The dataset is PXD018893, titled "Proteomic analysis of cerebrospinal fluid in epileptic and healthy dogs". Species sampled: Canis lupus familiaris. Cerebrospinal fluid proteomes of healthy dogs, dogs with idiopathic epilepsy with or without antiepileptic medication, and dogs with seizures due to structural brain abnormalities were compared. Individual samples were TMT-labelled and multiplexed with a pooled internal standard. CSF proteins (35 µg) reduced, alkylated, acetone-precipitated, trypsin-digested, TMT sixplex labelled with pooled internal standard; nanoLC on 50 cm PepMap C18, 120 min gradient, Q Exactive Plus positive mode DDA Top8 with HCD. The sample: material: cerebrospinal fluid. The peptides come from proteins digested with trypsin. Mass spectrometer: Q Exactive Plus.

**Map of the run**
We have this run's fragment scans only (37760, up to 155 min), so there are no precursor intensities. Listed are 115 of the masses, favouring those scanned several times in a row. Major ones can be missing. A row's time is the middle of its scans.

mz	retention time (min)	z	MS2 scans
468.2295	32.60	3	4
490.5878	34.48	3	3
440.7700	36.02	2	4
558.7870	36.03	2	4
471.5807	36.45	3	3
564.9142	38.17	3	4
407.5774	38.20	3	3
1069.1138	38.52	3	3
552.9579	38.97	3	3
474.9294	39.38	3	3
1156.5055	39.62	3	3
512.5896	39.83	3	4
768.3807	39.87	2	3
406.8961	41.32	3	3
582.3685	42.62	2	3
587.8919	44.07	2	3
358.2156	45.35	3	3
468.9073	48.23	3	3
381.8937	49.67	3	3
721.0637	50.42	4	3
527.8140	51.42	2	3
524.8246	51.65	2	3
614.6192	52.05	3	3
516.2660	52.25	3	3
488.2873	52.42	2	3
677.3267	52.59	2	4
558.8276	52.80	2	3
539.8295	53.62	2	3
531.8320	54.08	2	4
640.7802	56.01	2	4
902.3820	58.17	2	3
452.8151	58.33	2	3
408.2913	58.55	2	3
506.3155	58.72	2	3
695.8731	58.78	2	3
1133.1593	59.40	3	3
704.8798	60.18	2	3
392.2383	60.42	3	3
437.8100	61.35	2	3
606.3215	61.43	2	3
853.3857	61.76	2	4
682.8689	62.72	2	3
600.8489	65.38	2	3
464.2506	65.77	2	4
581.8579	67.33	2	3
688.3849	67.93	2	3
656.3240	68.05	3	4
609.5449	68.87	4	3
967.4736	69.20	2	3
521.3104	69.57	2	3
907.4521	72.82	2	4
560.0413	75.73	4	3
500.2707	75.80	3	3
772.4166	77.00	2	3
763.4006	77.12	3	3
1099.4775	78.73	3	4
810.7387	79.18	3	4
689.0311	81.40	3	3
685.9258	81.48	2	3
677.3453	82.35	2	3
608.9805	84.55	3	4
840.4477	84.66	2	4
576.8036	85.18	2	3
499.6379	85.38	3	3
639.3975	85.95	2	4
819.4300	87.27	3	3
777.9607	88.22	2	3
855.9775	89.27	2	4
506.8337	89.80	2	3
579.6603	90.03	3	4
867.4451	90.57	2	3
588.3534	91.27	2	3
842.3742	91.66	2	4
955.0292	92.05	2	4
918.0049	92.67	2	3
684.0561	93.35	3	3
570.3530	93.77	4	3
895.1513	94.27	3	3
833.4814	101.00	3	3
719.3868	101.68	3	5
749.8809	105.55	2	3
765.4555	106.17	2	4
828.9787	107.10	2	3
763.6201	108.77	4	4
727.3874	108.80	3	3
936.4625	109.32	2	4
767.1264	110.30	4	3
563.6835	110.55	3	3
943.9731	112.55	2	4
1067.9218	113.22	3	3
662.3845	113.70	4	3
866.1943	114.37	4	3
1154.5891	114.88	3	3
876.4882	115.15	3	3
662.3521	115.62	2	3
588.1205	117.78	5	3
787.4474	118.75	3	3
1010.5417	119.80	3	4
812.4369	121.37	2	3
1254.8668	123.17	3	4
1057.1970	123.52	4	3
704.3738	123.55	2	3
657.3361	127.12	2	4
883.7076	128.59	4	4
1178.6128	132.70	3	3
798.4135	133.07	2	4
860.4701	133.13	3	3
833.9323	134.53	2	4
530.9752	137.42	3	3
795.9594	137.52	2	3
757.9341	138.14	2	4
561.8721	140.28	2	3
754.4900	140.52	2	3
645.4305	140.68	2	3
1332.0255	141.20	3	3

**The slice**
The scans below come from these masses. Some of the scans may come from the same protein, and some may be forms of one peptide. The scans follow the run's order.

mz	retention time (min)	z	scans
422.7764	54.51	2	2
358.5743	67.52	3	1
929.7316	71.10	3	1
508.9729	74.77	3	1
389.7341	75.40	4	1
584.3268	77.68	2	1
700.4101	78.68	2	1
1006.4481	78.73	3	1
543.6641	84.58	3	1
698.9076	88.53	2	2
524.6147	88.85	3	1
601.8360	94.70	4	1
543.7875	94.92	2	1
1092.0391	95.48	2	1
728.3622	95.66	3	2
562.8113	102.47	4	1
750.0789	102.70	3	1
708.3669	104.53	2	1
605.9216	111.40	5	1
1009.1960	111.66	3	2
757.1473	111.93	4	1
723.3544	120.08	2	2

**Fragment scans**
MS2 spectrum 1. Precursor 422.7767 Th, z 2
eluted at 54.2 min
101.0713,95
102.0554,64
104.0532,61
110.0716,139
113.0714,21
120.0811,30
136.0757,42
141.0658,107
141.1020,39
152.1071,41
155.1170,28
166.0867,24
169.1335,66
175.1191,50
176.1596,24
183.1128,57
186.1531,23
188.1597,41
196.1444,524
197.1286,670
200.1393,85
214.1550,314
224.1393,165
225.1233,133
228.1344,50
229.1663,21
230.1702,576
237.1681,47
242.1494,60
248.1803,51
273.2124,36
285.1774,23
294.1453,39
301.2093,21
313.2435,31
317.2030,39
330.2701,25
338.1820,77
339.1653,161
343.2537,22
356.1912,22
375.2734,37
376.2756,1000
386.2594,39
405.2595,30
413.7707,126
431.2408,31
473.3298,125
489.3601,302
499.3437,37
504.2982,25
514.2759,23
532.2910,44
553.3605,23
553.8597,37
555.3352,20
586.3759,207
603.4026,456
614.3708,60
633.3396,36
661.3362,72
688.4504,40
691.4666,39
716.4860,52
Proposed peptides: {"AGLGGLK(+229.16)": "85%"}
Annotation: 376.28: y1, 489.36: y2, 603.40: y4, 716.49: y5, 242.15: b3, 356.19: b5, 586.38: y4-NH3, 224.14: b3-H2O, 338.18: b5-H2O, 101.07: a2, 214.16: a3, 413.77: precursor-H2O²⁺, 228.13: int. GLG, 230.17: intact tag

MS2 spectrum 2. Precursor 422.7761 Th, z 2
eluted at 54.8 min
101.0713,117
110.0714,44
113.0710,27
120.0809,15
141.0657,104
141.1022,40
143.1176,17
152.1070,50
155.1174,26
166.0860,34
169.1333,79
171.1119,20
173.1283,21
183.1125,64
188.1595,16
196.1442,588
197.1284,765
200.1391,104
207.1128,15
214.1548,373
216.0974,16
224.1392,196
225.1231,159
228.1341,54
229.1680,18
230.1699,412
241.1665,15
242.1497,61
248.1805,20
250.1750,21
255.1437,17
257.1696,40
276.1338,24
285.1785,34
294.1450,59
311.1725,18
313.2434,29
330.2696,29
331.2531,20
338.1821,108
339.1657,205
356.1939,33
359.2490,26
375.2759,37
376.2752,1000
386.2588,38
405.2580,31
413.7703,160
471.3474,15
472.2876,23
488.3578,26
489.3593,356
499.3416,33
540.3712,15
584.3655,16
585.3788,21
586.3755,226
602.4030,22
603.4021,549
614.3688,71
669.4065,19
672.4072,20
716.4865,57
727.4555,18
The same precursor as scan 1. The peaks in common include scan 1's b3, b5, y1, y2, y4 and y5.
Proposed peptides: {"AGLGGLK(+229.16)": "85%"}
Annotation: 376.28: y1, 489.36: y2, 603.40: y4, 716.49: y5, 242.15: b3, 356.19: b5, 359.25: y1-NH3, 471.35: y2-H2O, 586.38: y4-NH3, 224.14: b3-H2O, 338.18: b5-H2O, 101.07: a2, 214.15: a3, 413.77: precursor-H2O²⁺, 143.12: int. GL-CO, 171.11: int. GL, 228.13: int. GLG, 230.17: intact tag

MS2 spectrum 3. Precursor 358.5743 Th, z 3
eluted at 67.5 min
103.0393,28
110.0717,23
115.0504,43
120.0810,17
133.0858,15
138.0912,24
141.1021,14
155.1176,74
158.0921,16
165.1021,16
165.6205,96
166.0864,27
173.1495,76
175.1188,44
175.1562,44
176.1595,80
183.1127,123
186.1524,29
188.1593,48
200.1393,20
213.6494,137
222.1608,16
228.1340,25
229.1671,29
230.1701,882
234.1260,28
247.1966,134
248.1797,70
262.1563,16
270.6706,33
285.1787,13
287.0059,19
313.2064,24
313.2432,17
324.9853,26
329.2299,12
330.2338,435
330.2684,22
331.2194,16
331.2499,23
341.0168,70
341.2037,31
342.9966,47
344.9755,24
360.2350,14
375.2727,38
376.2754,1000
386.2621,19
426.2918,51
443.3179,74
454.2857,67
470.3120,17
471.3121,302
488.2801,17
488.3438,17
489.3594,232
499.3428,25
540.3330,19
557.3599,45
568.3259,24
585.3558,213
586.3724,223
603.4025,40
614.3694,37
Against scan 1, this peptide measures about 229.16 Da heavier. Recurring here: that scan's y1, y2 and y4. Shifted by that mass: scan 1's b3 to 471.31, b5 to 585.36.
Proposed peptides: {"(+229.16)-AGLGGLK(+229.16)": "70%"}
Annotation: 376.28: y1, 489.36: y2, 603.40: y4, 471.31: b3, 585.36: b5, 586.37: y4-NH3, 330.23: a2, 443.32: a3, 557.36: a5, 115.05: int. GG, 228.13: int. GLG, 230.17: intact tag

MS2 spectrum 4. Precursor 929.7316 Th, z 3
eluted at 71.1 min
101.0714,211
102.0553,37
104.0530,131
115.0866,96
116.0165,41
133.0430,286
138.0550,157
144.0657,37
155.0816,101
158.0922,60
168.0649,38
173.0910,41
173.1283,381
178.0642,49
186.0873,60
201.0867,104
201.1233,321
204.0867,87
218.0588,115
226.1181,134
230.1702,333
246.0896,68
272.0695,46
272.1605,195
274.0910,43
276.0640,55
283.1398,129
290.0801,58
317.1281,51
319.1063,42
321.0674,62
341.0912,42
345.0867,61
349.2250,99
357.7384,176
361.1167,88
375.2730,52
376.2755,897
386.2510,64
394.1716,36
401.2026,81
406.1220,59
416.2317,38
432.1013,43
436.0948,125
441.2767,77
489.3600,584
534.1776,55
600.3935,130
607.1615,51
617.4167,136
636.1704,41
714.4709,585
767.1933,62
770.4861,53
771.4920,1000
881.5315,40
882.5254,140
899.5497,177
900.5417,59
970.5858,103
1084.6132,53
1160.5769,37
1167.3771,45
Proposed peptides: {"SLAEC(+57.02)C(+57.02)DSEDSTGC(+57.02)MNAQGPQLK(+229.16)": "99%"}
Annotation: 376.28: y1, 489.36: y2, 617.42: y3, 714.47: y4, 357.74: y4²⁺, 771.49: y5, 386.25: y5²⁺, 899.55: y6, 970.59: y7, 201.12: b2, 272.16: b3, 401.20: b4, 600.39: y3-NH3, 349.23: y4-NH3²⁺, 882.53: y6-NH3, 173.13: a2, 155.08: int. GP, 158.09: int. NA-CO, 173.09: int. AE-CO, 186.09: int. NA, 201.09: int. AE, 218.06: int. GC(+57.02), 226.12: int. PQ, 246.09: int. MN, 272.07: int. EC(+57.02)-H2O, 276.06: int. C(+57.02)D, 283.14: int. QGP, 290.08: int. EC(+57.02), 317.13: int. MNA, 319.11: int. TGC(+57.02), 321.07: int. C(+57.02)C(+57.02), 361.12: int. AEC(+57.02), 406.12: int. C(+57.02)MN, 436.09: int. C(+57.02)C(+57.02)D, 101.07: imm. Q, 102.06: imm. E, 104.05: imm. M, 133.04: imm. C(cam), 230.17: intact tag

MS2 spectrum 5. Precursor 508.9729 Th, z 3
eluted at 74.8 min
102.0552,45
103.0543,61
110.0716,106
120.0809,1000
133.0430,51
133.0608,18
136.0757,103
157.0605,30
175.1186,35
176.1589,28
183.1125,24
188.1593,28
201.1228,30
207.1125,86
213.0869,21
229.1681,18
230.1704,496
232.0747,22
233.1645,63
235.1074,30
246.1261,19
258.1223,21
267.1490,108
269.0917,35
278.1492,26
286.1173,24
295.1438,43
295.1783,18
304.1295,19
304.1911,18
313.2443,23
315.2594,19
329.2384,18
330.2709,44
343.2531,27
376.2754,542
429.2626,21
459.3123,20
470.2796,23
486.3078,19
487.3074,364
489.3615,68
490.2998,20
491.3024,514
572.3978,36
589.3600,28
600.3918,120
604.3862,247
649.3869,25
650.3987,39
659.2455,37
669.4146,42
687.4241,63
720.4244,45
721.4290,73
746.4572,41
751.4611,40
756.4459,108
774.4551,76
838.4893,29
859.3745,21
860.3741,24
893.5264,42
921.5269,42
Proposed peptides: {"K(+229.16)ELSSFIDK(+229.16)": "90%", "(+229.16)-KELSSFIDK(+229.16)": "10%"}
The peaks do not settle the modification site.
Annotation (best match): 376.28: y1, 491.30: y2, 604.39: y3, 751.46: y4, 838.49: y5, 487.31: b2, 600.39: b3, 687.42: b4, 774.46: b5, 921.53: b6, 470.28: b2-NH3, 669.41: b4-H2O, 756.45: b5-H2O, 330.27: a1, 459.31: a2, 572.40: a3, 746.46: a5, 893.53: a6, 183.11: int. LS-H2O, 201.12: int. LS, 207.11: int. SF-CO, 235.11: int. SF, 102.06: imm. E, 120.08: imm. F, 230.17: intact tag

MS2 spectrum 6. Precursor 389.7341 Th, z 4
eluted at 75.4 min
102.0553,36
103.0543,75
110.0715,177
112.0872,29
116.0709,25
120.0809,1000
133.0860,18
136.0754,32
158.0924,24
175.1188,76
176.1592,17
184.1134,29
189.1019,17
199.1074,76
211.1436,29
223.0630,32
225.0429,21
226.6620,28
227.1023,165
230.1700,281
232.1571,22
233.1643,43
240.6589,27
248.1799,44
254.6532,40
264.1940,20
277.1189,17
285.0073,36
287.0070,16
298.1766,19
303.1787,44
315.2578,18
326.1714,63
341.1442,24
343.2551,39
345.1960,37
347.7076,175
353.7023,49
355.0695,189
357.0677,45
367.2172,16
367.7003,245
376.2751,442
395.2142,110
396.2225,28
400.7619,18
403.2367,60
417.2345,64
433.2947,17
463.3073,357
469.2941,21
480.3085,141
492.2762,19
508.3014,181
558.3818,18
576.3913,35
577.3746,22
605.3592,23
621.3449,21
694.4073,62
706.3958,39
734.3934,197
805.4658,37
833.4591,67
Proposed peptides: {"RTHLPEVFLSK(+229.16)": "99%"}
Annotation: 376.28: y1, 463.31: y2, 232.16: y2²⁺, 576.39: y3, 395.21: b3, 508.30: b4, 254.65: b4²⁺, 303.18: b5²⁺, 734.39: b6, 367.70: b6²⁺, 833.46: b7, 417.23: b7²⁺, 558.38: y3-H2O, 367.22: a3, 706.40: a6, 805.47: a7, 199.11: int. PE-CO, 211.14: int. LP, 227.10: int. PE, 326.17: int. PEV, 102.06: imm. E, 110.07: imm. H, 112.09: imm. R-NH3, 120.08: imm. F, 230.17: intact tag

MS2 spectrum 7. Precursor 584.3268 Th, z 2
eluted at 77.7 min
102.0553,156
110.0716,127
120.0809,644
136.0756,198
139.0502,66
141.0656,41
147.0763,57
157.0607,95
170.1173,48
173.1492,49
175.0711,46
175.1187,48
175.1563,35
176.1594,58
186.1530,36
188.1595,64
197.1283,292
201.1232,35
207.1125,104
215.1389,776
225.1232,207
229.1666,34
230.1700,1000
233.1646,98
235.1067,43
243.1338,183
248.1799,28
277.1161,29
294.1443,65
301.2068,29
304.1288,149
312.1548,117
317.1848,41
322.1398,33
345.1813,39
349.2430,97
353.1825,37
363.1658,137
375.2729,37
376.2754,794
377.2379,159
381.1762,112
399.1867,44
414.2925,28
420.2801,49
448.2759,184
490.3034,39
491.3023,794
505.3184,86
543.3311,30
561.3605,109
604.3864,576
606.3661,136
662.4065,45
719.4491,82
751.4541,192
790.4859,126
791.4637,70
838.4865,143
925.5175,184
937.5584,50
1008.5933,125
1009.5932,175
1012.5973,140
Relative to scan 5, the neutral mass is about 357.26 Da lighter. Recurring here: scan 5's y1, y2, y3, y4 and y5. Moved by the same mass: that scan's b3 to 243.13 (b2 here).
Proposed peptides: {"ELSSFIDK(+229.16)": "99%"}
Annotation: 376.28: y1, 491.30: y2, 604.39: y3, 751.45: y4, 838.49: y5, 925.52: y6, 243.13: b2, 225.12: b2-H2O, 312.15: b3-H2O, 399.19: b4-H2O, 102.06: a1, 215.14: a2, 147.08: int. SS-CO, 157.06: int. SS-H2O, 175.07: int. SS, 201.12: int. LS, 207.11: int. SF-CO, 235.11: int. SF, 304.13: int. SSF-H2O, 322.14: int. SSF, 120.08: imm. F, 230.17: intact tag

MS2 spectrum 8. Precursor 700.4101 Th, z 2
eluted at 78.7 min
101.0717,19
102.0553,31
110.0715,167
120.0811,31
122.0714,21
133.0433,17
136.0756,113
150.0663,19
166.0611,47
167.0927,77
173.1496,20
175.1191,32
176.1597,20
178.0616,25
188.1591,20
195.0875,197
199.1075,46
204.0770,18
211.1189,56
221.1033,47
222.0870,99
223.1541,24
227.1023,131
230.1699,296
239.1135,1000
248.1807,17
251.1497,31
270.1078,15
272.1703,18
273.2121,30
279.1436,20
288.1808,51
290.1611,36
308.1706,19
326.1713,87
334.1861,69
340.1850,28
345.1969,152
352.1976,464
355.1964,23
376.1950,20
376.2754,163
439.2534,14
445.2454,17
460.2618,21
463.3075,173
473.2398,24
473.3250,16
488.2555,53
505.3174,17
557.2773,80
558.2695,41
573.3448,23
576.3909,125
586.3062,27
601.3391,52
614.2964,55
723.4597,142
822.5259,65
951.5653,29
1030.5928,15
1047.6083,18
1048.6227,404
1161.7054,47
Relative to scan 6, this peptide measures about 156.10 Da lighter. The peaks in common include scan 6's y1, y2 and y3. Shifted by that mass: that scan's b3 to 239.11 (b2 here), b4 to 352.20 (b3 here).
Proposed peptides: {"THLPEVFLSK(+229.16)": "99%"}
Annotation: 376.28: y1, 463.31: y2, 576.39: y3, 723.46: y4, 822.53: y5, 951.57: y6, 1048.62: y7, 1161.71: y8, 239.11: b2, 352.20: b3, 221.10: b2-H2O, 334.19: b3-H2O, 211.12: a2, 199.11: int. PE-CO, 223.15: int. HL-CO, 227.10: int. PE, 251.15: int. HL, 326.17: int. PEV, 340.19: int. LPE, 439.25: int. LPEV, 473.24: int. PEVF, 102.06: imm. E, 110.07: imm. H, 120.08: imm. F, 230.17: intact tag

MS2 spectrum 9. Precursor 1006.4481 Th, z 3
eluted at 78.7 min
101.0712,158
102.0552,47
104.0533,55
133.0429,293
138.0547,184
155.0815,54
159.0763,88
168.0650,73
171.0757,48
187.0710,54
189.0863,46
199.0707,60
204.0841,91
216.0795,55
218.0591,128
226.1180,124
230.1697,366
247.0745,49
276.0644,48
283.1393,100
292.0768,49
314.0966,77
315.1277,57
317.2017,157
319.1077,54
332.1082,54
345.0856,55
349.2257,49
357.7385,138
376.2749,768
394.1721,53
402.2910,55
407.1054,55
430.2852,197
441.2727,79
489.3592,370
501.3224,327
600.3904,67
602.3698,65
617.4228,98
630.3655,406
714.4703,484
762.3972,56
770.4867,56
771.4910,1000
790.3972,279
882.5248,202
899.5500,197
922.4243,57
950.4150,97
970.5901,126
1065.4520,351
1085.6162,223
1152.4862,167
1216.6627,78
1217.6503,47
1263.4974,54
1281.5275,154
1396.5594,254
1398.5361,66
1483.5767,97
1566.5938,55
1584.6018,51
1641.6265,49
Against scan 4, this peptide measures about 230.15 Da heavier. Recurring here: that scan's y1, y2, y3, y4, y4²⁺, y5, y6 and y7.
Proposed peptides: {"(+229.16)-SLAEC(+57.02)C(+57.02)DSEDSTGC(+57.02)MN(+0.98)AQGPQLK(+229.16)": "99%"}
Annotation: 376.27: y1, 489.36: y2, 617.42: y3, 714.47: y4, 357.74: y4²⁺, 771.49: y5, 899.55: y6, 970.59: y7, 1085.62: y8, 1216.66: y9, 317.20: b1, 430.29: b2, 501.32: b3, 630.37: b4, 790.40: b5, 1065.45: b7, 1152.49: b8, 1281.53: b9, 1396.56: b10, 1483.58: b11, 600.39: y3-NH3, 349.23: y4-NH3²⁺, 882.52: y6-NH3, 402.29: a2, 602.37: a4, 762.40: a5, 155.08: int. GP, 159.08: int. TG, 171.08: int. ST-H2O, 187.07: int. N(+0.98)A, 189.09: int. ST, 218.06: int. GC(+57.02), 226.12: int. PQ, 247.07: int. MN(+0.98), 276.06: int. C(+57.02)D, 283.14: int. QGP, 292.08: int. C(+57.02)M, 314.10: int. DSE-H2O, 315.13: int. N(+0.98)AQ, 319.11: int. TGC(+57.02), 332.11: int. DSE, 407.11: int. C(+57.02)MN(+0.98), 101.07: imm. Q, 102.06: imm. E, 104.05: imm. M, 133.04: imm. C(cam), 230.17: intact tag

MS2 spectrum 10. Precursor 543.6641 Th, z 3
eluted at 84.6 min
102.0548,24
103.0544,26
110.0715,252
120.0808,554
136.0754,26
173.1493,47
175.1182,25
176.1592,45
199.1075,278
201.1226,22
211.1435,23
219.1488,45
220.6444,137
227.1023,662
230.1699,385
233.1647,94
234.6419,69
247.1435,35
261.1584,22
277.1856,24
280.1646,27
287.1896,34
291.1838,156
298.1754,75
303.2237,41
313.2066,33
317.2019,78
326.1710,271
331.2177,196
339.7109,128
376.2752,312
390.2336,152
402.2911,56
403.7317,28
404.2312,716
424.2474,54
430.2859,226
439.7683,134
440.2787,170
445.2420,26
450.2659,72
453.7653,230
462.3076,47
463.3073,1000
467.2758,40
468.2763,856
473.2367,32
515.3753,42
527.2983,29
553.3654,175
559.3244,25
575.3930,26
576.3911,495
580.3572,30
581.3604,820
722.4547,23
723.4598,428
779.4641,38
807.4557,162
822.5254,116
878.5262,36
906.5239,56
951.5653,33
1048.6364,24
Compared with scan 8, the neutral mass is about 229.16 Da heavier. The peaks in common include scan 8's y1, y2, y3, y4, y5 and y6. Moved by the same mass: that scan's b2 to 468.28, b3 to 581.36.
Proposed peptides: {"(+229.16)-THLPEVFLSK(+229.16)": "99%"}
Annotation: 376.28: y1, 463.31: y2, 576.39: y3, 723.46: y4, 822.53: y5, 951.57: y6, 331.22: b1, 468.28: b2, 234.64: b2²⁺, 581.36: b3, 291.18: b3²⁺, 339.71: b4²⁺, 807.46: b5, 404.23: b5²⁺, 906.52: b6, 453.77: b6²⁺, 527.30: b7²⁺, 450.27: b2-H2O, 303.22: a1, 440.28: a2, 553.37: a3, 779.46: a5, 878.53: a6, 199.11: int. PE-CO, 201.12: int. LS, 211.14: int. LP, 219.15: int. VF-CO, 227.10: int. PE, 233.16: int. FL-CO, 247.14: int. VF, 261.16: int. FL, 326.17: int. PEV, 473.24: int. PEVF, 102.05: imm. E, 110.07: imm. H, 120.08: imm. F, 230.17: intact tag

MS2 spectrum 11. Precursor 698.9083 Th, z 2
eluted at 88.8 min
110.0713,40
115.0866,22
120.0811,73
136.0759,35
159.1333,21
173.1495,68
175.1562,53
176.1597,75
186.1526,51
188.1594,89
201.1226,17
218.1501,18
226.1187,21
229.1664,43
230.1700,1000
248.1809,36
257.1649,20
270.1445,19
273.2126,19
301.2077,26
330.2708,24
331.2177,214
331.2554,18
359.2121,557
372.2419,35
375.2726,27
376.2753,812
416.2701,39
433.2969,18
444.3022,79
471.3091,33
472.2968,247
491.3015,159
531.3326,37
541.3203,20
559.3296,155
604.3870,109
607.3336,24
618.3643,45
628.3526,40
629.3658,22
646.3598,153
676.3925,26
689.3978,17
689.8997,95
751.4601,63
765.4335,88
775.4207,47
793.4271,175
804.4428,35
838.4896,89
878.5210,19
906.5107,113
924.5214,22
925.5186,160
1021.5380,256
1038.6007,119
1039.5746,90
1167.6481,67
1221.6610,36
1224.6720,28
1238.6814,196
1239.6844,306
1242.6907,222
Relative to scan 7, the neutral mass is about 229.16 Da heavier. Shared peaks include scan 7's y1, y2, y3, y4, y5 and y6. Moved by the same mass: scan 7's b2 to 472.30.
Proposed peptides: {"(+229.16)-ELSSFIDK(+229.16)": "99%"}
Annotation: 376.28: y1, 491.30: y2, 604.39: y3, 751.46: y4, 838.49: y5, 925.52: y6, 1038.60: y7, 359.21: b1, 472.30: b2, 559.33: b3, 646.36: b4, 793.43: b5, 906.51: b6, 1021.54: b7, 541.32: b3-H2O, 628.35: b4-H2O, 775.42: b5-H2O, 331.22: a1, 444.30: a2, 531.33: a3, 618.36: a4, 765.43: a5, 878.52: a6, 689.90: precursor-H2O²⁺, 201.12: int. LS, 120.08: imm. F, 230.17: intact tag

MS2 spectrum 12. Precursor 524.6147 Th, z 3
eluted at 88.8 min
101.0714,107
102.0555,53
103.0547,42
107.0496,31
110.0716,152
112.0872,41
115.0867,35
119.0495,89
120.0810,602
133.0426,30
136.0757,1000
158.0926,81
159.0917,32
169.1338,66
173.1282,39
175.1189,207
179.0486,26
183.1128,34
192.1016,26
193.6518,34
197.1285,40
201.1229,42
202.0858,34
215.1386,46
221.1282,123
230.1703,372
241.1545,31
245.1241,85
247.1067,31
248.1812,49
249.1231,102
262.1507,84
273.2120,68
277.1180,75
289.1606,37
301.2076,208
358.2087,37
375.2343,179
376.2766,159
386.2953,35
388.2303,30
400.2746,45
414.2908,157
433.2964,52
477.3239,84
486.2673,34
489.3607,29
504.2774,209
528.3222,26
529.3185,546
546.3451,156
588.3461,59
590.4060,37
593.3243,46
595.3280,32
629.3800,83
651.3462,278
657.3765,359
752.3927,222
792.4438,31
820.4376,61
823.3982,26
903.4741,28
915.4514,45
Proposed peptides: {"(+229.16)-AIDQYTFELSR": "99%"}
Annotation: 175.12: y1, 262.15: y2, 375.23: y3, 504.28: y4, 651.35: y5, 752.39: y6, 915.45: y7, 301.21: b1, 414.29: b2, 529.32: b3, 657.38: b4, 820.44: b5, 158.09: y1-NH3, 245.12: y2-NH3, 358.21: y3-NH3, 486.27: y4-H2O, 903.47: b6-H2O, 273.21: a1, 386.30: a2, 629.38: a4, 792.44: a5, 173.13: int. LS-CO, 183.11: int. LS-H2O, 201.12: int. LS, 221.13: int. TF-CO, 249.12: int. TF, 277.12: int. FE, 101.07: imm. Q, 102.06: imm. E, 112.09: imm. R-NH3, 120.08: imm. F, 136.08: imm. Y, 230.17: intact tag

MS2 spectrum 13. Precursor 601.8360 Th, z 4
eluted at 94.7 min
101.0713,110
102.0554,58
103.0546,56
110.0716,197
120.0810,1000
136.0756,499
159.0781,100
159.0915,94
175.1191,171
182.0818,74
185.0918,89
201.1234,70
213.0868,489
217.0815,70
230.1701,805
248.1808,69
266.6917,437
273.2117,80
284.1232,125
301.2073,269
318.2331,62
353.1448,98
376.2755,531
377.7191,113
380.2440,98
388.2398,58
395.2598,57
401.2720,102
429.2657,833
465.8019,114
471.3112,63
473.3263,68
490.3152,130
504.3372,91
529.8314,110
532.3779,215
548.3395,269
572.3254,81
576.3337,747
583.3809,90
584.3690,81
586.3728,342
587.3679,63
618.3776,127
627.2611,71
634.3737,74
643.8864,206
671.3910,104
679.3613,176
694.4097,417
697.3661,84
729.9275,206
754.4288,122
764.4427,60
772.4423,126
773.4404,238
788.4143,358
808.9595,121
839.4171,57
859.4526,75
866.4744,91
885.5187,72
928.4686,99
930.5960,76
Proposed peptides: {"(+229.16)-AQFPDASATDLQGLIDK(+229.16)R": "99%"}
Annotation: 175.12: y1, 532.38: y2, 266.69: y2²⁺, 930.60: y6, 465.80: y6²⁺, 529.83: y7²⁺, 586.37: y8²⁺, 643.89: y9²⁺, 694.41: y10²⁺, 729.93: y11²⁺, 773.44: y12²⁺, 808.96: y13²⁺, 866.47: y14²⁺, 301.21: b1, 429.27: b2, 576.33: b3, 788.41: b5, 859.45: b6, 764.44: y12-H2O²⁺, 928.47: b7-H2O, 273.21: a1, 401.27: a2, 548.34: a3, 159.08: int. AS, 185.09: int. PD-CO, 213.09: int. PD, 217.08: int. TD, 284.12: int. PDA, 101.07: imm. Q, 120.08: imm. F, 230.17: intact tag

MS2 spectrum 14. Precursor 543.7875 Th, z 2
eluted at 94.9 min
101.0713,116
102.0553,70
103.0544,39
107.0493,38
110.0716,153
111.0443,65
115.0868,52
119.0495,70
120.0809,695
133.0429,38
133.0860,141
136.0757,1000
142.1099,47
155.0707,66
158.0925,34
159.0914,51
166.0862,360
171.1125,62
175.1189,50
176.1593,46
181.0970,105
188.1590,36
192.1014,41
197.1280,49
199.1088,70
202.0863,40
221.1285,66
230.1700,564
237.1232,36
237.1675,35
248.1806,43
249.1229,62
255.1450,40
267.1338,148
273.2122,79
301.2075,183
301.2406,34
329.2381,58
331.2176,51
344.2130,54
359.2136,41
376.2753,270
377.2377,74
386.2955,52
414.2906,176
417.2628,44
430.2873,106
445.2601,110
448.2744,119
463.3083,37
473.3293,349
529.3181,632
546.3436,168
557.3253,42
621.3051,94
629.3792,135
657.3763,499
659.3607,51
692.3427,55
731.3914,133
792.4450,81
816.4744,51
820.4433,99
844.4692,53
Relative to scan 12, this peptide measures about 485.26 Da lighter. Recurring here: scan 12's b1, b2, b3, b4 and b5. Moved by the same mass: scan 12's y5 to 166.09 (y1 here), y6 to 267.13 (y2 here).
Proposed peptides: {"(+229.16)-AIDQYTF": "98%"}
Annotation: 166.09: y1, 267.13: y2, 301.21: b1, 414.29: b2, 529.32: b3, 657.38: b4, 820.44: b5, 249.12: y2-H2O, 273.21: a1, 386.30: a2, 629.38: a4, 792.45: a5, 101.07: imm. Q, 120.08: imm. F, 136.08: imm. Y, 230.17: intact tag

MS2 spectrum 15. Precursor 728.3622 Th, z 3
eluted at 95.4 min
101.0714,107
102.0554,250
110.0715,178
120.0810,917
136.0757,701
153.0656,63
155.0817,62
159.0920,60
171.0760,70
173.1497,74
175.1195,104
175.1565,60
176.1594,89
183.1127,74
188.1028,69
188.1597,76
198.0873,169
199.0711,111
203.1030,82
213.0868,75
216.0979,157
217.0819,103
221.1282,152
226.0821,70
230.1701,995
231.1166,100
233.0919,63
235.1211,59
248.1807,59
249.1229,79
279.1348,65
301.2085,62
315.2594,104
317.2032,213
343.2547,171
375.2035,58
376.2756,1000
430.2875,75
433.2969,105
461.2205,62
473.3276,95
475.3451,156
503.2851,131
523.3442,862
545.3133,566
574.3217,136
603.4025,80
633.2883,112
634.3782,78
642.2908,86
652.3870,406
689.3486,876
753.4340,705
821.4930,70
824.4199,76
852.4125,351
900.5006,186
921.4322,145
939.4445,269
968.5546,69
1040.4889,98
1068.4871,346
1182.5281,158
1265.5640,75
Proposed peptides: {"(+229.16)-LC(+57.02)ADYSENTFTEFK(+229.16)": "99%"}
Annotation: 376.28: y1, 523.34: y2, 652.39: y3, 753.43: y4, 900.50: y5, 343.25: b1, 503.29: b2, 574.32: b3, 689.35: b4, 852.41: b5, 939.44: b6, 1068.49: b7, 1182.53: b8, 634.38: y3-H2O, 921.43: b6-H2O, 1265.56: b9-H2O, 315.26: a1, 824.42: a5, 1040.49: a7, 188.10: int. NT-CO, 198.09: int. NT-H2O, 199.07: int. SE-H2O, 216.10: int. NT, 217.08: int. SE, 221.13: int. TF-CO, 249.12: int. TF, 102.06: imm. E, 120.08: imm. F, 136.08: imm. Y, 230.17: intact tag

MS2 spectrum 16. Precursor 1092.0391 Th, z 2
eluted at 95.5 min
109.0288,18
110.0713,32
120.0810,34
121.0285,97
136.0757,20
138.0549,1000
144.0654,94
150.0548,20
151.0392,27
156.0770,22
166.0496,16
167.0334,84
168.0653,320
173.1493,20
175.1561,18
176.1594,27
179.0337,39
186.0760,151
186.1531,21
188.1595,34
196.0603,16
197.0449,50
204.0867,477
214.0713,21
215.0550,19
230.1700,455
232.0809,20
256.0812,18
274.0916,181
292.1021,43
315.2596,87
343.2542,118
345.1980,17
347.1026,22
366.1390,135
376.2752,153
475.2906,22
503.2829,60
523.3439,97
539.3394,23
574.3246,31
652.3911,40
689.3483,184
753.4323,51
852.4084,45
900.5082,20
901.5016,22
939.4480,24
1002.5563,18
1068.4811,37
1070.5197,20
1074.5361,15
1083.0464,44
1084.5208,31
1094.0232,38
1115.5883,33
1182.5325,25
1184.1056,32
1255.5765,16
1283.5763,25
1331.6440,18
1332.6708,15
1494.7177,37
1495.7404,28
The same neutral mass as scan 15, at another charge and at about the same time. The peaks in common include scan 15's b6, b7, b8, y1, y2, y3, y4 and y5.
Proposed peptides: {"(+229.16)-LC(+57.02)ADYSENTFTEFK(+229.16)": "99%"}
Annotation: 376.28: y1, 523.34: y2, 652.39: y3, 753.43: y4, 900.51: y5, 1115.59: y7, 1331.64: y9, 1494.72: y10, 343.25: b1, 503.28: b2, 574.32: b3, 689.35: b4, 852.41: b5, 939.45: b6, 1068.48: b7, 1182.53: b8, 1283.58: b9, 315.26: a1, 475.29: a2, 1255.58: a9, 1083.05: precursor-H2O²⁺, 347.10: int. C(+57.02)AD, 120.08: imm. F, 136.08: imm. Y, 230.17: intact tag

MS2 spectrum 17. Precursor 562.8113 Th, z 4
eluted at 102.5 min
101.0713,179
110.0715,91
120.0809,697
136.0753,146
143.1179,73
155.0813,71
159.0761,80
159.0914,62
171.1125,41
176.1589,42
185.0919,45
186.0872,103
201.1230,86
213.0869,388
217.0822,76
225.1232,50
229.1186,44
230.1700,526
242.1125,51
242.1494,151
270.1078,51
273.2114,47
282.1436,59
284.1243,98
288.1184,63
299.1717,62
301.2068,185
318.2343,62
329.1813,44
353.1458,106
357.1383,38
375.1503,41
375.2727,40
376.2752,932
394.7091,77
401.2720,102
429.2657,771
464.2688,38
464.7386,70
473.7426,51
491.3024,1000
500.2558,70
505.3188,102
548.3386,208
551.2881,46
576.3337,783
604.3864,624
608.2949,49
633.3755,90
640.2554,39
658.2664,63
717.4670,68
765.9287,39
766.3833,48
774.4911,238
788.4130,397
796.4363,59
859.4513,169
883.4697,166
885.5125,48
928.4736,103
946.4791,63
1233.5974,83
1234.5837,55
Against scan 13, the neutral mass is about 156.10 Da lighter. The peaks in common include scan 13's b1, b2, b3, b5 and b6. Moved by the same mass: that scan's y2 to 376.28 (y1 here), y6 to 774.49 (y5 here).
Proposed peptides: {"(+229.16)-AQFPDASATDLQGLIDK(+229.16)": "99%"}
Annotation: 376.28: y1, 491.30: y2, 604.39: y3, 717.47: y4, 774.49: y5, 301.21: b1, 429.27: b2, 576.33: b3, 788.41: b5, 859.45: b6, 946.48: b7, 1233.60: b10, 928.47: b7-H2O, 273.21: a1, 401.27: a2, 548.34: a3, 143.12: int. GL-CO, 159.08: int. AS, 171.11: int. GL, 185.09: int. PD-CO, 186.09: int. QG, 201.12: int. DL-CO, 213.09: int. PD, 217.08: int. TD, 229.12: int. DL, 242.15: int. LQ, 270.11: int. ATD-H2O, 284.12: int. PDA, 288.12: int. ATD, 299.17: int. LQG, 375.15: int. SATD, 101.07: imm. Q, 120.08: imm. F, 230.17: intact tag

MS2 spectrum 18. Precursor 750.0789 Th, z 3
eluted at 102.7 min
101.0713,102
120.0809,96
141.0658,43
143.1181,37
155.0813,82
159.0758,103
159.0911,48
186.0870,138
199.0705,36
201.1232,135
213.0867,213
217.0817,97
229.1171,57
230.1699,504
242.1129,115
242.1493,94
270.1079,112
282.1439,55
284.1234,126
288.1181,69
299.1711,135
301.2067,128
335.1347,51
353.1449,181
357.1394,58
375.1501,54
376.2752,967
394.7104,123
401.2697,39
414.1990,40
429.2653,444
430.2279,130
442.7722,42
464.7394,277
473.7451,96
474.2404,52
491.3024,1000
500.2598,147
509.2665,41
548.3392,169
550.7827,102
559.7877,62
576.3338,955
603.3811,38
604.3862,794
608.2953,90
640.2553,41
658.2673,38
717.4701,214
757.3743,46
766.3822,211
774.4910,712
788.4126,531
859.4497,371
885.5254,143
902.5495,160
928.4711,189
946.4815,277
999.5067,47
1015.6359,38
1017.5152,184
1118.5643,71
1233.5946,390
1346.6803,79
The same neutral mass as scan 17, at another charge and at about the same time. Recurring here: scan 17's b6, b7, b10, y1, y2, y3, y4 and y5.
Proposed peptides: {"(+229.16)-AQFPDASATDLQGLIDK(+229.16)": "99%"}
Annotation: 376.28: y1, 491.30: y2, 604.39: y3, 717.47: y4, 774.49: y5, 902.55: y6, 1015.64: y7, 301.21: b1, 429.27: b2, 576.33: b3, 788.41: b5, 859.45: b6, 946.48: b7, 1017.52: b8, 1118.56: b9, 1233.59: b10, 1346.68: b11, 885.53: y6-NH3, 442.77: y6-H2O²⁺, 928.47: b7-H2O, 999.51: b8-H2O, 401.27: a2, 548.34: a3, 141.07: int. AS-H2O, 159.08: int. AS, 186.09: int. QG, 199.07: int. TD-H2O, 201.12: int. DL-CO, 213.09: int. PD, 217.08: int. TD, 229.12: int. DL, 242.15: int. LQ, 270.11: int. ATD-H2O, 284.12: int. PDA, 288.12: int. ATD, 299.17: int. LQG, 375.15: int. SATD, 414.20: int. DLQG, 101.07: imm. Q, 120.08: imm. F, 230.17: intact tag

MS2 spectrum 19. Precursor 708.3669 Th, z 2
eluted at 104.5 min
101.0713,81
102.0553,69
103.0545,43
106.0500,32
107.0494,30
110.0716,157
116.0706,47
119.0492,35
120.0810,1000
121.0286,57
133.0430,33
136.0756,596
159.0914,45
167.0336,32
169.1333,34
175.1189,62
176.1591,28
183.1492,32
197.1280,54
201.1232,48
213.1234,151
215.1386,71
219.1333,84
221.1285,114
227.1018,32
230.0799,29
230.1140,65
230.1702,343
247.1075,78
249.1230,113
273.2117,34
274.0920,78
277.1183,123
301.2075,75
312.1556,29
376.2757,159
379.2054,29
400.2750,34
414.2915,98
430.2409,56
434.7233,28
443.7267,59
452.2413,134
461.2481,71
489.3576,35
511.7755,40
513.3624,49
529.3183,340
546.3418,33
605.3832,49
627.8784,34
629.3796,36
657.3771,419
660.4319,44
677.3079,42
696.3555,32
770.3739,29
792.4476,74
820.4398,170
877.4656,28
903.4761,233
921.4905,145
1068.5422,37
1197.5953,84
Relative to scan 12, this peptide measures about 156.10 Da lighter. Recurring here: scan 12's b1, b2, b3, b4 and b5. Moved by the same mass: scan 12's y2 to 106.05 (y1 here), y3 to 219.13 (y2 here).
Proposed peptides: {"(+229.16)-AIDQYTFELS": "99%"}
Annotation: 106.05: y1, 219.13: y2, 301.21: b1, 414.29: b2, 529.32: b3, 657.38: b4, 820.44: b5, 921.49: b6, 1197.60: b8, 201.12: y2-H2O, 903.48: b6-H2O, 273.21: a1, 629.38: a4, 792.45: a5, 221.13: int. TF-CO, 249.12: int. TF, 277.12: int. FE, 101.07: imm. Q, 102.06: imm. E, 120.08: imm. F, 136.08: imm. Y, 230.17: intact tag

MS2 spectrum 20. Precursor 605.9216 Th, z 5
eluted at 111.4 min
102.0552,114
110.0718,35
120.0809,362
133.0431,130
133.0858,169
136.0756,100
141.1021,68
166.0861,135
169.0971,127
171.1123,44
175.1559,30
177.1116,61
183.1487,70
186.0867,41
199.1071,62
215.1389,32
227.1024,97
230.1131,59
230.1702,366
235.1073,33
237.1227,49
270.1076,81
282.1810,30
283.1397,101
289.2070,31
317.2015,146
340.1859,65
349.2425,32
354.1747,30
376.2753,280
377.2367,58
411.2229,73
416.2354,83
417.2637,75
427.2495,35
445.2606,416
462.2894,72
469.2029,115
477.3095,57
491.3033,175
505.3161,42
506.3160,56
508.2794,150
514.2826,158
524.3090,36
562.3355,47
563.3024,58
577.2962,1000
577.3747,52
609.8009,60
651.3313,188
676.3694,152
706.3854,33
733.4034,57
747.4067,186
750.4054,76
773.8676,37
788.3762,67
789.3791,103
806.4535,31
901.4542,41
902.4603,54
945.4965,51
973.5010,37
Proposed peptides: {"(+229.16)-FMPAAPTPELPAIELPANADVC(+57.02)DK(+229.16)": "90%"}
Annotation: 376.28: y1, 491.30: y2, 651.33: y3, 750.41: y4, 609.80: y9²⁺, 377.24: b1, 508.28: b2, 676.37: b4, 747.41: b5, 945.50: b7, 349.24: a1, 282.18: int. LPA, 283.14: int. PAN, 340.19: int. PEL, 354.17: int. PANA, 411.22: int. ELPA, 469.20: int. PANAD, 524.31: int. PAIEL, 102.06: imm. E, 120.08: imm. F, 133.04: imm. C(cam), 230.17: intact tag

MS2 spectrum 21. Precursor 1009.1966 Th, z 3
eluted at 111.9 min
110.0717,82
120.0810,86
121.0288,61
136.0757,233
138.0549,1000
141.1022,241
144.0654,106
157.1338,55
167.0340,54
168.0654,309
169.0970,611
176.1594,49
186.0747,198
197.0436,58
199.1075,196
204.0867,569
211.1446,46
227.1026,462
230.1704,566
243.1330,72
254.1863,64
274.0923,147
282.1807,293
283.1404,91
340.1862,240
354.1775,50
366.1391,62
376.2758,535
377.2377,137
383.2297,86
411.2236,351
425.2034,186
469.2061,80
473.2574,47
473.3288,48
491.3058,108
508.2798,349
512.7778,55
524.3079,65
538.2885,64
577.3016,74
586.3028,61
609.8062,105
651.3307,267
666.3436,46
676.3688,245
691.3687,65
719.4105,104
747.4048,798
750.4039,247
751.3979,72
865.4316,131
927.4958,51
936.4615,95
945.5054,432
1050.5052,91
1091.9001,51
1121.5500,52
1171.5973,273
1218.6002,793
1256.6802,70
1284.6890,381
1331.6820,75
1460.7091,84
The same neutral mass as scan 20, in a different charge state. The peaks in common include that scan's b4, b5, b7, y1, y2, y3, y4 and y9²⁺.
Proposed peptides: {"(+229.16)-FMPAAPTPELPAIELPANADVC(+57.02)DK(+229.16)": "99%"}
Annotation: 376.28: y1, 491.31: y2, 651.33: y3, 750.40: y4, 865.43: y5, 936.46: y6, 1050.51: y7, 1121.55: y8, 1218.60: y9, 609.81: y9²⁺, 1331.68: y10, 666.34: y10²⁺, 1460.71: y11, 377.24: b1, 508.28: b2, 676.37: b4, 747.40: b5, 945.51: b7, 1171.60: b9, 1284.69: b10, 927.50: b7-H2O, 719.41: a5, 141.10: int. PA-CO, 169.10: int. PA, 199.11: int. PT, 211.14: int. LP, 227.10: int. PE, 243.13: int. EL, 282.18: int. LPA, 283.14: int. PAN, 340.19: int. PEL, 354.18: int. PANA, 411.22: int. ELPA, 425.20: int. PTPE, 469.21: int. PANAD, 524.31: int. PAIEL, 538.29: int. PTPEL, 120.08: imm. F, 230.17: intact tag

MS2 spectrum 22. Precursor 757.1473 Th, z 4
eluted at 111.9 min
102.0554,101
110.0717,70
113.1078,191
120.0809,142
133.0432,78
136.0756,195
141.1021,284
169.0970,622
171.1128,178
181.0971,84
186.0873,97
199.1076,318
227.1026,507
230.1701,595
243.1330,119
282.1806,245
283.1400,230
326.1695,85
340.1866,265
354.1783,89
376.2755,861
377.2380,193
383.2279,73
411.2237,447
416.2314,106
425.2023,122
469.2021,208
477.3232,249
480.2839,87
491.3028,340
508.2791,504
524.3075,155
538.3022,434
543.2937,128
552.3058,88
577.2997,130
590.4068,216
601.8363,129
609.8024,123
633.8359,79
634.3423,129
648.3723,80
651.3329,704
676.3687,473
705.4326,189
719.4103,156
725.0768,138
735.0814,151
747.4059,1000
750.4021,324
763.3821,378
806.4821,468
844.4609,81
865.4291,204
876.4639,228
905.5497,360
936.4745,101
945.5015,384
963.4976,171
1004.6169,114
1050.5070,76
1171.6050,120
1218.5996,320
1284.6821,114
Same neutral mass as scan 21, at another charge and at about the same time. Recurring here: scan 21's y1, y2, y3, y4, y5, y7, y9 and y9²⁺.
Proposed peptides: {"(+229.16)-FMPAAPTPELPAIELPANADVC(+57.02)DK(+229.16)": "99%"}
Annotation: 376.28: y1, 491.30: y2, 651.33: y3, 326.17: y3²⁺, 750.40: y4, 865.43: y5, 1050.51: y7, 1218.60: y9, 609.80: y9²⁺, 377.24: b1, 508.28: b2, 676.37: b4, 747.41: b5, 844.46: b6, 945.50: b7, 1171.61: b9, 1284.68: b10, 480.28: a2, 648.37: a4, 719.41: a5, 282.18: int. LPA, 283.14: int. PAN, 340.19: int. PEL, 354.18: int. PANA, 411.22: int. ELPA, 425.20: int. PTPE, 469.20: int. PANAD, 524.31: int. PAIEL, 102.06: imm. E, 120.08: imm. F, 133.04: imm. C(cam), 230.17: intact tag

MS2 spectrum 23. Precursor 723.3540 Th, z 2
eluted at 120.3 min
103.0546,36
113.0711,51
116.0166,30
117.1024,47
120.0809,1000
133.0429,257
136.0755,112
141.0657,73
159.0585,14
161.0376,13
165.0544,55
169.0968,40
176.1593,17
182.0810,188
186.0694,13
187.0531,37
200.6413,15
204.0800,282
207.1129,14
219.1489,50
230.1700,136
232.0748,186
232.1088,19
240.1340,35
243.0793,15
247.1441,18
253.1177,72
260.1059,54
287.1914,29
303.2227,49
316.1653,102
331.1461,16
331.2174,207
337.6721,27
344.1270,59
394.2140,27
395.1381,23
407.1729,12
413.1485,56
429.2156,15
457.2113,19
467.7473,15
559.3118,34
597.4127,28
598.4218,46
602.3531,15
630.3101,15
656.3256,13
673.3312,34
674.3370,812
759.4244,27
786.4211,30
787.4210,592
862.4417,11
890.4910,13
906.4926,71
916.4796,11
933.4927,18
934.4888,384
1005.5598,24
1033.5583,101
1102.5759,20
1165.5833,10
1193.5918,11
Proposed peptides: {"(+229.16)-TPMDIFVC(+57.02)AY": "99%"}
Annotation: 182.08: y1, 253.12: y2, 413.15: y3, 331.22: b1, 559.31: b3, 674.34: b4, 787.42: b5, 934.49: b6, 1033.56: b7, 1193.59: b8, 395.14: y3-H2O, 656.33: b4-H2O, 916.48: b6-H2O, 303.22: a1, 759.42: a5, 906.49: a6, 1005.56: a7, 204.08: int. C(+57.02)A-CO, 219.15: int. FV-CO, 232.07: int. C(+57.02)A, 232.11: int. VC(+57.02)-CO, 247.14: int. FV, 260.11: int. VC(+57.02), 344.13: int. PMD, 407.17: int. FVC(+57.02), 457.21: int. PMDI, 120.08: imm. F, 133.04: imm. C(cam), 136.08: imm. Y, 230.17: intact tag

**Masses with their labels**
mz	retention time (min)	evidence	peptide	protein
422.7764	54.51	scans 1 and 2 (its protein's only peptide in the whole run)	AGLGGLK(+229.16)	SNTB1 (rests on one peptide)
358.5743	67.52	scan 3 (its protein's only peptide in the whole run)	(+229.16)-AGLGGLK(+229.16) (uncertain)	SNTB1, if the peptide is right (rests on one peptide)
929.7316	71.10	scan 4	SLAEC(+57.02)C(+57.02)DSEDSTGC(+57.02)MNAQGPQLK(+229.16)	Vitamin D-binding protein (A0A8P0TJY2)
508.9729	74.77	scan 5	K(+229.16)ELSSFIDK(+229.16) (site uncertain)	Vitamin D-binding protein (A0A8P0TJY2)
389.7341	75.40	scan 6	RTHLPEVFLSK(+229.16)	Vitamin D-binding protein (A0A8P0TJY2)
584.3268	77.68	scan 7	ELSSFIDK(+229.16)	Vitamin D-binding protein (A0A8P0TJY2)
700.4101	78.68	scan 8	THLPEVFLSK(+229.16)	Vitamin D-binding protein (A0A8P0TJY2)
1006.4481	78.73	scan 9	(+229.16)-SLAEC(+57.02)C(+57.02)DSEDSTGC(+57.02)MN(+0.98)AQGPQLK(+229.16)	Vitamin D-binding protein (A0A8P0TJY2)
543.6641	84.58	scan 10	(+229.16)-THLPEVFLSK(+229.16)	Vitamin D-binding protein (A0A8P0TJY2)
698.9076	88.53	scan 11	(+229.16)-ELSSFIDK(+229.16)	Vitamin D-binding protein (A0A8P0TJY2)
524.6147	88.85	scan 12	(+229.16)-AIDQYTFELSR	Vitamin D-binding protein (A0A8P0TJY2)
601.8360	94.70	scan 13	(+229.16)-AQFPDASATDLQGLIDK(+229.16)R	Vitamin D-binding protein (A0A8P0TJY2)
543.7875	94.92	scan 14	(+229.16)-AIDQYTF	Vitamin D-binding protein (A0A8P0TJY2)
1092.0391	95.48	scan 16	(+229.16)-LC(+57.02)ADYSENTFTEFK(+229.16)	Vitamin D-binding protein (A0A8P0TJY2)
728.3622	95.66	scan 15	(+229.16)-LC(+57.02)ADYSENTFTEFK(+229.16)	Vitamin D-binding protein (A0A8P0TJY2)
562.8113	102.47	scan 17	(+229.16)-AQFPDASATDLQGLIDK(+229.16)	Vitamin D-binding protein (A0A8P0TJY2)
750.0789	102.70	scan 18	(+229.16)-AQFPDASATDLQGLIDK(+229.16)	Vitamin D-binding protein (A0A8P0TJY2)
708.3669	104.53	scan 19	(+229.16)-AIDQYTFELS	Vitamin D-binding protein (A0A8P0TJY2)
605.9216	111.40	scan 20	(+229.16)-FMPAAPTPELPAIELPANADVC(+57.02)DK(+229.16)	Vitamin D-binding protein (A0A8P0TJY2)
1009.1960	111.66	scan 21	(+229.16)-FMPAAPTPELPAIELPANADVC(+57.02)DK(+229.16)	Vitamin D-binding protein (A0A8P0TJY2)
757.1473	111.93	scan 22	(+229.16)-FMPAAPTPELPAIELPANADVC(+57.02)DK(+229.16)	Vitamin D-binding protein (A0A8P0TJY2)
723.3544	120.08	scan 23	(+229.16)-TPMDIFVC(+57.02)AY	Vitamin D-binding protein (A0A8P0TJY2)

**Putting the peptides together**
- Scans 4, 5, 6, 7, 8, 9, 10, 11, 12, 13, 14, 15, 16, 17, 18, 19, 20, 21, 22 and 23: 13 peptides of Vitamin D-binding protein (GC, A0A8P0TJY2). These scans cover residues 321-354, 359-380, 388-419, 423-436 and 445-462 of its 491 residues.